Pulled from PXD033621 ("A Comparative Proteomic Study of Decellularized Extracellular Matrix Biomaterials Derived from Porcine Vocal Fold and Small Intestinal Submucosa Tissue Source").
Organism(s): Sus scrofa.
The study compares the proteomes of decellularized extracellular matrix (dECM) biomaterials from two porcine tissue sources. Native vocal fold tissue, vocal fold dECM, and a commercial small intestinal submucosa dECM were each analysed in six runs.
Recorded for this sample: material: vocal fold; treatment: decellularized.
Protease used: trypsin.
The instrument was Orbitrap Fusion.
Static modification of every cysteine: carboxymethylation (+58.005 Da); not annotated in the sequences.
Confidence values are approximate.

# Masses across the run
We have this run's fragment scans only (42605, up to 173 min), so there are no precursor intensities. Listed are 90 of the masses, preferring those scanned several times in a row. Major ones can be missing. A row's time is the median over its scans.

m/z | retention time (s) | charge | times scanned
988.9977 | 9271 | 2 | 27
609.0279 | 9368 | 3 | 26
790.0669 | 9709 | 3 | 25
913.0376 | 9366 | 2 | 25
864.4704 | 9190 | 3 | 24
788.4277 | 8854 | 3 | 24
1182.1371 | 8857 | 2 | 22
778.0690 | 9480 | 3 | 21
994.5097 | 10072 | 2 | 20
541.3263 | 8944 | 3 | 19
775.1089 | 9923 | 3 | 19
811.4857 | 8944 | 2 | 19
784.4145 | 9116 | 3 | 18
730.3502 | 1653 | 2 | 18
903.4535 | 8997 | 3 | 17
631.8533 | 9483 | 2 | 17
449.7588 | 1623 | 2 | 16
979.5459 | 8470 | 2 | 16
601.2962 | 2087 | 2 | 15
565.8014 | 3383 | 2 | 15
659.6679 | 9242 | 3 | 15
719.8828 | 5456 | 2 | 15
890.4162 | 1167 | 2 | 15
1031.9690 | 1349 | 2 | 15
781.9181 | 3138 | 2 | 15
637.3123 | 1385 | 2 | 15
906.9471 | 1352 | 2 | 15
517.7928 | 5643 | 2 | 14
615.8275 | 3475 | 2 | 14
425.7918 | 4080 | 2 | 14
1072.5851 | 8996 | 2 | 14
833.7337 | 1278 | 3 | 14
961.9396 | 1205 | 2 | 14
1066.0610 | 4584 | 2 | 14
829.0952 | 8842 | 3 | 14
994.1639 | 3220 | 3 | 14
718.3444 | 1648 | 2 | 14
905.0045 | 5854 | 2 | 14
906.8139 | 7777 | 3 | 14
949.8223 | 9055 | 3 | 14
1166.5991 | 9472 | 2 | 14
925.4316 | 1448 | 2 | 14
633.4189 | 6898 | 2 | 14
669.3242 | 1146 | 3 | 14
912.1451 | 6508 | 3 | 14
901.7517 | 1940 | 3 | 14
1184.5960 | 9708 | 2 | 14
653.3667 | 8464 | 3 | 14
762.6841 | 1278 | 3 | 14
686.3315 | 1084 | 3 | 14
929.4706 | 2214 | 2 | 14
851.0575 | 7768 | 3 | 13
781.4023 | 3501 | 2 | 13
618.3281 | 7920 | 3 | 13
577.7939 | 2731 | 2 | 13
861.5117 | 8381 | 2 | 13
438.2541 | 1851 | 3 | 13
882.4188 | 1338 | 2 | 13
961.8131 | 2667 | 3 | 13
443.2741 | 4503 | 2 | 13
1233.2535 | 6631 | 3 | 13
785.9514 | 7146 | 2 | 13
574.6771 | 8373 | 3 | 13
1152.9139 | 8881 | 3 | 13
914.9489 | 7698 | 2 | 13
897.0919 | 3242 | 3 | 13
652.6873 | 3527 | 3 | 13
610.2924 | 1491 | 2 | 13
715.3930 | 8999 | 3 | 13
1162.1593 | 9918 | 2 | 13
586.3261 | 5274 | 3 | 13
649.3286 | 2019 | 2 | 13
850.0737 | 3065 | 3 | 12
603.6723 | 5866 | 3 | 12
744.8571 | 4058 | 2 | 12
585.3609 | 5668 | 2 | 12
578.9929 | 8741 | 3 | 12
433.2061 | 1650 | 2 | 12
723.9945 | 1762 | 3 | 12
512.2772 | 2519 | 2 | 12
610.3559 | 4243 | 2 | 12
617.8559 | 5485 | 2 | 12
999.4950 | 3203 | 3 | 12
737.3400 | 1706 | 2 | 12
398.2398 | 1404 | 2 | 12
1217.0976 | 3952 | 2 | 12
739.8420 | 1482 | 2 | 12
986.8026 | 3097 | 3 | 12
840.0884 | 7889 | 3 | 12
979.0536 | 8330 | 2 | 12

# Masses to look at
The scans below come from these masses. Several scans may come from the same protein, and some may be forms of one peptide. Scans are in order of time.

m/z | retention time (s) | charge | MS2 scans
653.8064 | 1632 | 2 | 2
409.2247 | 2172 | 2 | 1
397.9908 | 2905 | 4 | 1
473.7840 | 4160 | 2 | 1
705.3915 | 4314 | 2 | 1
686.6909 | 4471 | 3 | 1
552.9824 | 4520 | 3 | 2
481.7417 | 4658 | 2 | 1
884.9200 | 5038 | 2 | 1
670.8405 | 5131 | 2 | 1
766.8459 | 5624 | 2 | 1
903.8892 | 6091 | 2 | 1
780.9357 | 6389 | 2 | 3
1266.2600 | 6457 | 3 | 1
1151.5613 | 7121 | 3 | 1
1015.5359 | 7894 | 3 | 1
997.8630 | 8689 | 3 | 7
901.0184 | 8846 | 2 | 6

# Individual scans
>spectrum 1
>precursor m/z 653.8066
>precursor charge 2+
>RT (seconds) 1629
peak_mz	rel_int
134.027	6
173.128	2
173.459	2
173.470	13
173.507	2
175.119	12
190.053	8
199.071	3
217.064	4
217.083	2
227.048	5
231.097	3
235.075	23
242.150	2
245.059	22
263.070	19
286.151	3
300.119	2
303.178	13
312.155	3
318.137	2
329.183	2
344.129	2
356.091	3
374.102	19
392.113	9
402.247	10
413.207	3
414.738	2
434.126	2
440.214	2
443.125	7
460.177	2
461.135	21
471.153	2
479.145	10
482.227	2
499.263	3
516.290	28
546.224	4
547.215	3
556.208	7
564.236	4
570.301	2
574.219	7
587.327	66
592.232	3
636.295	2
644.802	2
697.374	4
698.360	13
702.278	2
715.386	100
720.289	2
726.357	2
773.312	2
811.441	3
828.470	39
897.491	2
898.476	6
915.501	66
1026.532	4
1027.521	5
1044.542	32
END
Assignment: CTESLQANVQR 99%
From: 60S ribosomal protein L13 (A0A8D0RLQ4)
Annotation: 134.027 -> a1, 175.119 -> y1, 199.071 -> internal ES-H2O, 217.083 -> internal ES, 231.097 -> internal TE, 235.075 -> a2, 242.150 -> internal LQ, 245.059 -> b2-H2O, 263.070 -> b2, 286.151 -> y2-NH3, 303.178 -> y2, 329.183 -> internal SLQ, 374.102 -> b3-H2O, 392.113 -> b3, 402.247 -> y3, 414.738 -> y7^2, 461.135 -> b4-H2O, 479.145 -> b4, 499.263 -> y4-NH3, 516.290 -> y4, 564.236 -> a5, 570.301 -> y5-NH3, 574.219 -> b5-H2O, 587.327 -> y5, 592.232 -> b5, 644.802 -> parent-H2O^2, 698.360 -> y6-NH3, 702.278 -> b6-H2O, 715.386 -> y6, 720.289 -> b6, 773.312 -> b7-H2O, 811.441 -> y7-NH3, 828.470 -> y7, 897.491 -> y8-H2O, 898.476 -> y8-NH3, 915.501 -> y8, 1026.532 -> y9-H2O, 1027.521 -> y9-NH3, 1044.542 -> y9

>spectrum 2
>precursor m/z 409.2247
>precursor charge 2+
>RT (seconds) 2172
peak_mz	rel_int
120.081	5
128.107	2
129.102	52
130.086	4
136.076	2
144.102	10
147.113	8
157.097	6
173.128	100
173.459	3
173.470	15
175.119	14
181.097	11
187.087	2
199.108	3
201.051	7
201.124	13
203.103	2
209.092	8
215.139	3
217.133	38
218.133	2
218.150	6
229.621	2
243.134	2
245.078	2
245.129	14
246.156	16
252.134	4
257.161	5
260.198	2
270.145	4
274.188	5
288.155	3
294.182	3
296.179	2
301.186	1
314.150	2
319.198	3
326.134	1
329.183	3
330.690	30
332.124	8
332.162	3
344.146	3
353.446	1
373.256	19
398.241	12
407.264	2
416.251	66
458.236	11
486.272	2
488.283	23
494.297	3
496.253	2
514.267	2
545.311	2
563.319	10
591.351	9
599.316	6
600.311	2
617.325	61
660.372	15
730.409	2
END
Assignment: SLEDVVR 95%
From: Eukaryotic translation initiation factor 3 subunit A (EIF3A, F1S4P6)
Annotation: 173.128 -> a2, 175.119 -> y1, 201.124 -> b2, 257.161 -> y2-NH3, 274.188 -> y2, 326.134 -> internal EDV-H2O, 344.146 -> internal EDV, 373.256 -> y3, 488.283 -> y4, 599.316 -> y5-H2O, 617.325 -> y5, 730.409 -> y6

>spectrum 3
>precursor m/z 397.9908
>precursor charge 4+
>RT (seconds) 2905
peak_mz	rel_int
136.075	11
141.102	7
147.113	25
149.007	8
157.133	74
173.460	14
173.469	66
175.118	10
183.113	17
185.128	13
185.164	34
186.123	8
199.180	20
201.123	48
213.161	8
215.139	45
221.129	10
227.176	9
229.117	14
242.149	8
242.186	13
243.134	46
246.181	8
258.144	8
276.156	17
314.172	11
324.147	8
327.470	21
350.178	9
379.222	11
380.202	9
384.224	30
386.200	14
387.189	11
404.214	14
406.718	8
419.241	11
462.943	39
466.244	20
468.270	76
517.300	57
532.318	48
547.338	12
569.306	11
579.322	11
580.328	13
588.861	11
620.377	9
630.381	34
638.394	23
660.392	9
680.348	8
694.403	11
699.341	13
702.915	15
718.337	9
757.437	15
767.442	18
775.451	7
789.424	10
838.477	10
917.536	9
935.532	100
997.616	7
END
Assignment: ALEVIKPAHILQEK 99%
From: Eukaryotic translation initiation factor 3 subunit A (EIF3A, F1S4P6)
Annotation: 147.113 -> y1, 157.133 -> a2, 185.128 -> b2, 185.164 -> internal VI-CO, 199.180 -> internal IL-CO, 201.123 -> internal EV-CO, 213.161 -> internal VI, 215.139 -> internal LE-CO, 227.176 -> internal IL, 229.117 -> internal EV, 242.149 -> internal LQ, 242.186 -> internal IK, 243.134 -> internal LE, 258.144 -> y2-H2O, 276.156 -> y2, 314.172 -> b3, 384.224 -> y6^2, 386.200 -> y3-H2O, 387.189 -> y3-NH3, 404.214 -> y3, 419.241 -> internal PAHI, 468.270 -> y8^2, 517.300 -> y4, 532.318 -> y9^2, 588.861 -> y10^2, 630.381 -> y5, 638.394 -> y11^2, 694.403 -> y12-NH3^2, 702.915 -> y12^2, 767.442 -> y6, 838.477 -> y7, 935.532 -> y8

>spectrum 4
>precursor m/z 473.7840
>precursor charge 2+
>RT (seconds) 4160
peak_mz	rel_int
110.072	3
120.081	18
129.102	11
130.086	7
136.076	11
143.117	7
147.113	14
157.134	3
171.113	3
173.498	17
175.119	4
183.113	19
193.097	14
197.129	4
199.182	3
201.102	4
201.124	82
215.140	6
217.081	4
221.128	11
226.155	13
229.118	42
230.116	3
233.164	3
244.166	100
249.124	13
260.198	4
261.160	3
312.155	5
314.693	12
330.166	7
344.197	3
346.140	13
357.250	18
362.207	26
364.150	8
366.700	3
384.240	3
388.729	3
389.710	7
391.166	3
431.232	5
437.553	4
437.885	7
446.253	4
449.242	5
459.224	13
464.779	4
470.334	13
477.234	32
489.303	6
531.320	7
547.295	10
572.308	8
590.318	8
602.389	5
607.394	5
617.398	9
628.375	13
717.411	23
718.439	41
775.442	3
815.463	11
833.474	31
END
Assignment: IDTFIIPK 99%
From: Neurobeachin like 1 (A0A8D1GDY9)
Annotation: 120.081 -> Imm-F, 129.102 -> y1-H2O, 130.086 -> y1-NH3, 147.113 -> y1, 201.124 -> a2, 217.081 -> internal DT, 221.128 -> internal TF-CO, 226.155 -> y2-H2O, 229.118 -> b2, 233.164 -> internal FI-CO, 244.166 -> y2, 249.124 -> internal TF, 261.160 -> internal FI, 312.155 -> b3-H2O, 330.166 -> b3, 344.197 -> internal TFI-H2O, 346.140 -> internal DTF-H2O, 357.250 -> y3, 362.207 -> internal TFI, 364.150 -> internal DTF, 449.242 -> a4, 459.224 -> b4-H2O, 464.779 -> parent-H2O^2, 470.334 -> y4, 477.234 -> b4, 572.308 -> b5-H2O, 590.318 -> b5, 617.398 -> y5, 815.463 -> y7-H2O, 833.474 -> y7

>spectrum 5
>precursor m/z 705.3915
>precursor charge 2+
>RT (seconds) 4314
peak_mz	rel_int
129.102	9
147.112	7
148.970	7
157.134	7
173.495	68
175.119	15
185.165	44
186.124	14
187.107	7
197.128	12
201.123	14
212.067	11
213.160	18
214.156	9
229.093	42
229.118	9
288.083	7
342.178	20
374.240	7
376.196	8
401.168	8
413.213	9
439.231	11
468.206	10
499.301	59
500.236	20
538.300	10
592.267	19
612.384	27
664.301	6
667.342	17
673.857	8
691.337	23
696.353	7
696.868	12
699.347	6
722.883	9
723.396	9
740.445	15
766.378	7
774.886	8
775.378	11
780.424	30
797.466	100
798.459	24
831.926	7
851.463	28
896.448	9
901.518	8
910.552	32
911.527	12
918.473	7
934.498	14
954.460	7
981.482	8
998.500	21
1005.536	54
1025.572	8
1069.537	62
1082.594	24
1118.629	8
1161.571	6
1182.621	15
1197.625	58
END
Assignment: VLN[+0.9840]GDLGQLPAGVR 99%
From: Phosphoenolpyruvate carboxykinase [GTP], mitochondrial (PCK2, A0A8D0XWI0)
Annotation: 175.119 -> y1, 185.165 -> a2, 213.160 -> b2, 288.083 -> internal N[+0.9840]GD, 401.168 -> internal LN[+0.9840]GD, 499.301 -> y5, 500.236 -> b5, 612.384 -> y6, 740.445 -> y7, 797.466 -> y8, 910.552 -> y9, 1025.572 -> y10, 1082.594 -> y11, 1197.625 -> y12

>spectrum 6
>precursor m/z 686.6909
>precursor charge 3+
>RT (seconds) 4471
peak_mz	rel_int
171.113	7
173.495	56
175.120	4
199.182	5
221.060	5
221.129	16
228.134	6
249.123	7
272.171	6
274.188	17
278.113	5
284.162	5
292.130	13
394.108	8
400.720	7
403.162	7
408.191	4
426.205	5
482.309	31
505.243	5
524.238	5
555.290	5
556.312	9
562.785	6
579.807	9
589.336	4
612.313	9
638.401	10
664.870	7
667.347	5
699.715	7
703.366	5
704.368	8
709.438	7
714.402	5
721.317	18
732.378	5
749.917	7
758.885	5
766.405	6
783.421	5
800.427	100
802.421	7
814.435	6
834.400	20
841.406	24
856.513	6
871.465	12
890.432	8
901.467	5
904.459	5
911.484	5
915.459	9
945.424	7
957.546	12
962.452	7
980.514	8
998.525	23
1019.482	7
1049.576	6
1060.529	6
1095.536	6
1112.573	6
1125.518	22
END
Assignment: GVATNIQVYNPTPNSLDVR 99%
From: Collagen alpha-1(XII) chain (COL12A1, A0A8D1QHX8)
Annotation: 175.120 -> y1, 228.134 -> b3, 274.188 -> y2, 400.720 -> y7^2, 426.205 -> b5-NH3, 505.243 -> internal QVYN, 556.312 -> b6, 589.336 -> y5, 667.347 -> b7-NH3, 703.366 -> y6, 766.405 -> b8-NH3, 783.421 -> b8, 800.427 -> y7, 901.467 -> y8, 980.514 -> y9-H2O, 998.525 -> y9, 1060.529 -> b10, 1095.536 -> y10-NH3, 1112.573 -> y10
Apparently also in the isolation window: TFYQIGDSWEK (2+), giving 249.123 -> b2, 721.317 -> y6, 834.400 -> y7, 962.452 -> y8, 1125.518 -> y9

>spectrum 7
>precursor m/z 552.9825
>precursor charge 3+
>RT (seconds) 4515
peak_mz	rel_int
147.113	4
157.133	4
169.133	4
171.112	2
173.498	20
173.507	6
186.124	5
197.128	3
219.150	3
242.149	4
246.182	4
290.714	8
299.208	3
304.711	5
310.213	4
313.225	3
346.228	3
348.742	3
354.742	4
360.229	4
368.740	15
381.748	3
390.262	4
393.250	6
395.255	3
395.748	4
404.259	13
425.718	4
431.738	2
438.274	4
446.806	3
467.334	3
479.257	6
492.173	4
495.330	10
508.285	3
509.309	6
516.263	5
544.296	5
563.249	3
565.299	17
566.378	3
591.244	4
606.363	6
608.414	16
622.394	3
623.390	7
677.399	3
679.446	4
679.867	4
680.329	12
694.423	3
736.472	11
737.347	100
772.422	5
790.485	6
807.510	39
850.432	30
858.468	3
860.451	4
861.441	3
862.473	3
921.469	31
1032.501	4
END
Assignment: LGKPVLQALGDGDFVK 99%
From: Phosphoenolpyruvate carboxykinase [GTP], mitochondrial (PCK2, A0A8D0XWI0)
Annotation: 147.113 -> y1, 171.112 -> b2, 186.124 -> internal GK, 197.128 -> y3^2, 242.149 -> internal LQ, 246.182 -> y2, 299.208 -> b3, 304.711 -> b6^2, 310.213 -> internal PVL, 360.229 -> b7-NH3^2, 368.740 -> b7^2, 393.250 -> y3, 395.255 -> b8-H2O^2, 395.748 -> b8-NH3^2, 404.259 -> b8^2, 425.718 -> y8^2, 438.274 -> internal PVLQ, 467.334 -> a5, 495.330 -> b5, 509.309 -> internal PVLQA, 516.263 -> y10-H2O^2, 565.299 -> y5, 608.414 -> b6, 622.394 -> internal PVLQAL, 679.867 -> y13^2, 680.329 -> y6, 736.472 -> b7, 737.347 -> y7, 772.422 -> y15^2, 790.485 -> b8-NH3, 807.510 -> b8, 850.432 -> y8, 921.469 -> y9, 1032.501 -> y10-NH3

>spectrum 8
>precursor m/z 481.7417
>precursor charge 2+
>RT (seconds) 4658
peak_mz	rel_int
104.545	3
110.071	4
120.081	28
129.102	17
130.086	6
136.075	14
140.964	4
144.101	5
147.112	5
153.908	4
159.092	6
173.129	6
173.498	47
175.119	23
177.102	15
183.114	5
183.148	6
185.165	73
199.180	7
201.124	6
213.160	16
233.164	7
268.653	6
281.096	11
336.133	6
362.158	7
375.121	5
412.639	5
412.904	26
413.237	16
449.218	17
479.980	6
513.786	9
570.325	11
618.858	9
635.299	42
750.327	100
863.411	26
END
Assignment: VLDWICR 99%
From: Phosphoenolpyruvate carboxykinase [GTP], mitochondrial (PCK2, A0A8D0XWI0)
Annotation: 159.092 -> Imm-W, 175.119 -> y1, 185.165 -> a2, 213.160 -> b2, 336.133 -> y2, 449.218 -> y3, 635.299 -> y4, 750.327 -> y5, 863.411 -> y6

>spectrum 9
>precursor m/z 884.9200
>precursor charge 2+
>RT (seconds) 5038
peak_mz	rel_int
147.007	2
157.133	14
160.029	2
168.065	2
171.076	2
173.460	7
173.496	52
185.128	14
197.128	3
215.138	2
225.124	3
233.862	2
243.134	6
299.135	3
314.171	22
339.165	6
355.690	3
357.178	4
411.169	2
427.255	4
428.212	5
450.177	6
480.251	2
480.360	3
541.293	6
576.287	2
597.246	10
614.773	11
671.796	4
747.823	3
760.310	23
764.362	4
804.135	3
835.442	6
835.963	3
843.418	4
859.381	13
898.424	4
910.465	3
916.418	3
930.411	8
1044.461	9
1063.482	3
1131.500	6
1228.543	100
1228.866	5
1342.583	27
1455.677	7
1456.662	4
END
Assignment: AIELNPSNAVYFCNR 99%
From: Small glutamine-rich tetratricopeptide repeat-containing protein alpha (SGTA, A0A5G2QXK3)
Annotation: 157.133 -> a2, 185.128 -> b2, 215.138 -> internal IE-CO, 225.124 -> internal IE-H2O, 243.134 -> internal IE, 299.135 -> internal NPS, 314.171 -> b3, 339.165 -> internal ELN-H2O, 357.178 -> internal ELN, 427.255 -> b4, 450.177 -> y3, 541.293 -> b5, 597.246 -> y4, 614.773 -> y10^2, 671.796 -> y11^2, 760.310 -> y5, 859.381 -> y6, 910.465 -> b9, 930.411 -> y7, 1044.461 -> y8, 1131.500 -> y9, 1228.543 -> y10, 1342.583 -> y11, 1455.677 -> y12

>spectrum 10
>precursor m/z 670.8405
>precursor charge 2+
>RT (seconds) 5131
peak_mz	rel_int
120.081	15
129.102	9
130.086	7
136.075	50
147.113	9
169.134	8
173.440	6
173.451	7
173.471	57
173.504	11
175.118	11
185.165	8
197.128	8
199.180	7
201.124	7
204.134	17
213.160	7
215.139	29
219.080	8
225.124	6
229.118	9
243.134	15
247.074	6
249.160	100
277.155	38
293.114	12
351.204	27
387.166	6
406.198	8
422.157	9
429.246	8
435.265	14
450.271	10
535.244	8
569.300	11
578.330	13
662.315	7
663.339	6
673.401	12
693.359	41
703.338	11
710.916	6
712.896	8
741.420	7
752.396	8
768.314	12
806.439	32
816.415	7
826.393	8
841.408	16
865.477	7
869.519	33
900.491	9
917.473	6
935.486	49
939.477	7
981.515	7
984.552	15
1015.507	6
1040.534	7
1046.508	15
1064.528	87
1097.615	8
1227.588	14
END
Assignment: LYEEIDQVFGK 99%
From: Neurobeachin like 1 (A0A8D1GDY9)
Annotation: 120.081 -> Imm-F, 129.102 -> y1-H2O, 130.086 -> y1-NH3, 136.075 -> Imm-Y, 147.113 -> y1, 201.124 -> internal ID-CO, 204.134 -> y2, 215.139 -> internal EI-CO, 225.124 -> internal EI-H2O, 229.118 -> internal ID, 243.134 -> internal EI, 249.160 -> a2, 277.155 -> b2, 293.114 -> internal YE, 351.204 -> y3, 406.198 -> b3, 422.157 -> internal YEE, 450.271 -> y4, 535.244 -> b4, 578.330 -> y5, 693.359 -> y6, 806.439 -> y7, 917.473 -> y8-H2O, 935.486 -> y8, 1046.508 -> y9-H2O, 1064.528 -> y9, 1227.588 -> y10

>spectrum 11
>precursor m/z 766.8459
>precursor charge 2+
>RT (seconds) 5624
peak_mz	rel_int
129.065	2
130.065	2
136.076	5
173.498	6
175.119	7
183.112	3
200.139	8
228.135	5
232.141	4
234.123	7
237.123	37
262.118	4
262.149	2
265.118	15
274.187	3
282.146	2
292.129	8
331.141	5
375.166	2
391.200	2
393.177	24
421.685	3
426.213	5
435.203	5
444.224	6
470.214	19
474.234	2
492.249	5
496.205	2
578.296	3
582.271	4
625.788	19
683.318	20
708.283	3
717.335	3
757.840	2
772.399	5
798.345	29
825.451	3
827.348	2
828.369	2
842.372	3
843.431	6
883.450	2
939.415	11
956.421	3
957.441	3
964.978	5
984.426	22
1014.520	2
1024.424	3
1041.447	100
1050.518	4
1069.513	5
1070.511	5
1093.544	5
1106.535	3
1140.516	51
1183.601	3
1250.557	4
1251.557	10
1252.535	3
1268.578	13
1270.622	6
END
Assignment: TYQVGWDTFCVR 99%
From: Collagen alpha-1(XII) chain (COL12A1, A0A8D1QHX8)
Annotation: 136.076 -> Imm-Y, 175.119 -> y1, 200.139 -> internal QV-CO, 228.135 -> internal QV, 237.123 -> a2, 265.118 -> b2, 274.187 -> y2, 292.129 -> internal YQ, 375.166 -> b3-H2O, 391.200 -> internal YQV, 393.177 -> b3, 435.203 -> y3, 474.234 -> b4-H2O, 492.249 -> b4, 582.271 -> y4, 625.788 -> y10-H2O^2, 683.318 -> y5, 717.335 -> b6-H2O, 757.840 -> parent-H2O^2, 798.345 -> y6, 984.426 -> y7, 1024.424 -> y8-NH3, 1041.447 -> y8, 1140.516 -> y9, 1250.557 -> y10-H2O, 1251.557 -> y10-NH3, 1268.578 -> y10

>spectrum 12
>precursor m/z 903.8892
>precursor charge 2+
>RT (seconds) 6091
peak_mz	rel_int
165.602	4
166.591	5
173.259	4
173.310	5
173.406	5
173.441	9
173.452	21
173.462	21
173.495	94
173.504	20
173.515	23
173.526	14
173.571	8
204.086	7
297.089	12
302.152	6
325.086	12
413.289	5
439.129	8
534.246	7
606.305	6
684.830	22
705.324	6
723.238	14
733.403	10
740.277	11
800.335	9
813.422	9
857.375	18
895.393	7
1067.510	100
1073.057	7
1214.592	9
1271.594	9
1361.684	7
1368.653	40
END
Assignment: YCNPGFPIGCYITDK 99%
From: Transmembrane 9 superfamily member (TM9SF2, A0A8D1CSQ8)
Annotation: 297.089 -> a2, 302.152 -> internal PGF, 325.086 -> b2, 439.129 -> b3, 684.830 -> y12^2, 705.324 -> internal PIGCYI, 723.238 -> b6-NH3, 740.277 -> b6, 857.375 -> y7, 1067.510 -> y9, 1214.592 -> y10, 1271.594 -> y11, 1368.653 -> y12

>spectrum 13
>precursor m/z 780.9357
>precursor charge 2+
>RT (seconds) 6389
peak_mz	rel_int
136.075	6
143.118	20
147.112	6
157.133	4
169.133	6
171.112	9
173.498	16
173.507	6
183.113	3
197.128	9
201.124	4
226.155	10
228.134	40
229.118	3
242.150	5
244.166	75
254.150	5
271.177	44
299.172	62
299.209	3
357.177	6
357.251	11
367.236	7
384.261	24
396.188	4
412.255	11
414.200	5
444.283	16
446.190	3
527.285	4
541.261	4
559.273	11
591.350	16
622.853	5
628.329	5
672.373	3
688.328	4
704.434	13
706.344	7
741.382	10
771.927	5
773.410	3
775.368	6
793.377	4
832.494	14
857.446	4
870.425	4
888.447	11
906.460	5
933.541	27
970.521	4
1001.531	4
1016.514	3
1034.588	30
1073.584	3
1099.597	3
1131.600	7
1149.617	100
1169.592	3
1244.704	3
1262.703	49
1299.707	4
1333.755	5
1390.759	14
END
Assignment: GLGAIDTTQLFSIPK 99%
From: Phosphoenolpyruvate carboxykinase [GTP], mitochondrial (PCK2, A0A8D0XWI0)
Annotation: 143.118 -> a2, 147.112 -> y1, 171.112 -> b2, 183.113 -> internal SI-H2O, 201.124 -> internal SI, 226.155 -> y2-H2O, 228.134 -> b3, 229.118 -> internal ID, 242.150 -> internal QL, 244.166 -> y2, 271.177 -> a4, 299.172 -> b4, 357.177 -> internal GAID, 357.251 -> y3, 384.261 -> a5, 412.255 -> b5, 444.283 -> y4, 446.190 -> internal DTTQ, 527.285 -> b6, 591.350 -> y5, 622.853 -> y11-H2O^2, 628.329 -> b7, 704.434 -> y6, 771.927 -> parent-H2O^2, 832.494 -> y7, 933.541 -> y8, 970.521 -> b10, 1034.588 -> y9, 1131.600 -> y10-H2O, 1149.617 -> y10, 1262.703 -> y11, 1299.707 -> b13-H2O, 1390.759 -> y13

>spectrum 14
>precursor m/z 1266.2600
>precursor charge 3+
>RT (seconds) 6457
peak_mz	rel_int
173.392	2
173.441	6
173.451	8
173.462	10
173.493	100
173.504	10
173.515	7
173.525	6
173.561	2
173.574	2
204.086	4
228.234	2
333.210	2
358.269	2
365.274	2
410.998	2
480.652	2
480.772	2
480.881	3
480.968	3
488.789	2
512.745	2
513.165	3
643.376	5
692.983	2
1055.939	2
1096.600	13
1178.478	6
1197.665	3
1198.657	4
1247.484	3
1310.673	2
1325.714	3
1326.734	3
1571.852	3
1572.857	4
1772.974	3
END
Assignment: GSETSHCFTGLSPDNDYGVTVFVQTPNLEGPGVSVK 60% or another sequence or form 40%
From: Collagen alpha-1(XII) chain (COL12A1, A0A8D1QHX8), if the peptide is right
Annotation: 333.210 -> y3, 643.376 -> y7, 1096.600 -> y11, 1178.478 -> b11, 1197.665 -> y12, 1247.484 -> b12-H2O, 1325.714 -> y13, 1571.852 -> y15, 1572.857 -> y15+i

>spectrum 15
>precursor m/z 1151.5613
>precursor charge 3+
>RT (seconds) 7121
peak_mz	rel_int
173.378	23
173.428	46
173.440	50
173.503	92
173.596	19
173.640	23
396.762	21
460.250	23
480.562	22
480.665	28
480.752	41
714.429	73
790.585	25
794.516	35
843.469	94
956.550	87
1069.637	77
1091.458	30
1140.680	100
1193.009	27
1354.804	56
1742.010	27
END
Assignment: LCQPEGIHICDGTEAENTATLALLEQQGLIR 60% or another sequence or form 40%
From: Phosphoenolpyruvate carboxykinase [GTP], mitochondrial (PCK2, A0A8D0XWI0), if the peptide is right
Annotation: 714.429 -> y6, 843.469 -> y7, 956.550 -> y8, 1069.637 -> y9, 1091.458 -> b20-H2O^2, 1140.680 -> y10, 1354.804 -> y12

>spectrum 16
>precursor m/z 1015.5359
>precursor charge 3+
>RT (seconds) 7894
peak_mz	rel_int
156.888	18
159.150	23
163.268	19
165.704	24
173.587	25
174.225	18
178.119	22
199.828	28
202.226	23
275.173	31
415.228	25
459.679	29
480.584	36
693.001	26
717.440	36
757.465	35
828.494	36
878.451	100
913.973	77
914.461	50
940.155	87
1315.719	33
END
Assignment: TAELSPFIVFIAPTDQGAQTEALQQLQK 60% or another sequence or form 40%
From: 55 kDa erythrocyte membrane protein (MPP1, A0A5G2R7M5), if the peptide is right
Annotation: 275.173 -> y2, 415.228 -> b4, 717.440 -> internal PFIVFI, 757.465 -> y6, 828.494 -> y7, 878.451 -> y16^2, 913.973 -> y17^2, 1315.719 -> y24^2

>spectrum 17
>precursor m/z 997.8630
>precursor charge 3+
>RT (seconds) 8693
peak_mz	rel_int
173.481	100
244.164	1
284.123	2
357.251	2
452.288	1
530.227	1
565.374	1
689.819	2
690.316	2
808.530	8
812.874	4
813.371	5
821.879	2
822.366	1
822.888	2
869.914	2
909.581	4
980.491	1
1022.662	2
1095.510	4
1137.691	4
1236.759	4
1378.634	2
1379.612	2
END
Assignment: LINLDHCIDPADYTLVDLTPVAAILPK 90%
From: Bis(5'-adenosyl)-triphosphatase ENPP4 (ENPP4, A0A8D1D7Q5)
Annotation: 244.164 -> y2, 284.123 -> internal DPA, 357.251 -> y3, 452.288 -> internal PVAAI, 565.374 -> internal PVAAIL, 689.819 -> b12^2, 690.316 -> b12^2+i, 808.530 -> y8, 812.874 -> b14-H2O^2, 813.371 -> b14-NH3^2, 821.879 -> b14^2, 869.914 -> b15-NH3^2, 909.581 -> y9, 980.491 -> b8, 1022.662 -> y10, 1095.510 -> b9, 1137.691 -> y11, 1236.759 -> y12, 1378.634 -> b12

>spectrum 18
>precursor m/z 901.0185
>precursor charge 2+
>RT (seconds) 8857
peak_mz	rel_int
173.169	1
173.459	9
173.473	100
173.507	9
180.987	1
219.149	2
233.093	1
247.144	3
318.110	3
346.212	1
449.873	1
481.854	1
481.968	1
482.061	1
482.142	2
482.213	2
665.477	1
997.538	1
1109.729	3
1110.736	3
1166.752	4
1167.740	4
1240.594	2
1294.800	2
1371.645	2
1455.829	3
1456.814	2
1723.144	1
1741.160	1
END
Assignment: VFVCGAGPIGLVSLLVAK 90%
From: Sorbitol dehydrogenase (A0A480UJV9)
Annotation: 219.149 -> a2, 247.144 -> b2, 346.212 -> b3, 1109.729 -> y11, 1110.736 -> y11+i, 1166.752 -> y12, 1294.800 -> y14, 1455.829 -> y15

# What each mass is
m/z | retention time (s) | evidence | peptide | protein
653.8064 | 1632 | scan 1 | CTESLQANVQR | 60S ribosomal protein L13 (A0A8D0RLQ4)
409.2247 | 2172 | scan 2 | SLEDVVR | EIF3A
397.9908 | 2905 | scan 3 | ALEVIKPAHILQEK | EIF3A
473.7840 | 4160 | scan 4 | IDTFIIPK | Neurobeachin like 1 (A0A8D1GDY9)
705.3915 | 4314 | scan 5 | VLN[+0.9840]GDLGQLPAGVR | PCK2
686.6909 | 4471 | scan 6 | GVATNIQVYNPTPNSLDVR | COL12A1
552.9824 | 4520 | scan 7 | LGKPVLQALGDGDFVK | PCK2
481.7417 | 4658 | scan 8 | VLDWICR | PCK2
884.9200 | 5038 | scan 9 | AIELNPSNAVYFCNR | SGTA
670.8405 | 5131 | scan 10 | LYEEIDQVFGK | Neurobeachin like 1 (A0A8D1GDY9)
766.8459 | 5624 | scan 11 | TYQVGWDTFCVR | COL12A1
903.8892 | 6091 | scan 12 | YCNPGFPIGCYITDK | TM9SF2
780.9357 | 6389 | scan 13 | GLGAIDTTQLFSIPK | PCK2
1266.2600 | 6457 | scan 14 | GSETSHCFTGLSPDNDYGVTVFVQTPNLEGPGVSVK (uncertain) | COL12A1, if the peptide is right
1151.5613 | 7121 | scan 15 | LCQPEGIHICDGTEAENTATLALLEQQGLIR (uncertain) | PCK2, if the peptide is right
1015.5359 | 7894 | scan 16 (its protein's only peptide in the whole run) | TAELSPFIVFIAPTDQGAQTEALQQLQK (uncertain) | MPP1, if the peptide is right (rests on one peptide)
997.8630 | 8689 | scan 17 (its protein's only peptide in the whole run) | LINLDHCIDPADYTLVDLTPVAAILPK | ENPP4 (rests on one peptide)
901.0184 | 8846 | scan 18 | VFVCGAGPIGLVSLLVAK | Sorbitol dehydrogenase (A0A480UJV9)

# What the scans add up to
- Scans 2 and 3: 2 peptides of Eukaryotic translation initiation factor 3 subunit A (EIF3A, F1S4P6). These scans cover residues 85-91 and 533-546 of its 1376 residues.
- Scans 4 and 10: 2 peptides of Neurobeachin like 1 (A0A8D1GDY9). These scans cover residues 3037-3047 and 3088-3095 of its 3160 residues.
- Scans 5, 7, 8 and 13: 4 peptides of Phosphoenolpyruvate carboxykinase [GTP], mitochondrial (PCK2, A0A8D0XWI0). These scans cover residues 65-78, 227-242, 587-593 and 619-633 of its 673 residues. Scan 15 may belong here too.
- Scans 6 and 11: 2 peptides of Collagen alpha-1(XII) chain (COL12A1, A0A8D1QHX8). These scans cover residues 1937-1955 and 2214-2225 of its 3065 residues. Scan 14 may belong here too.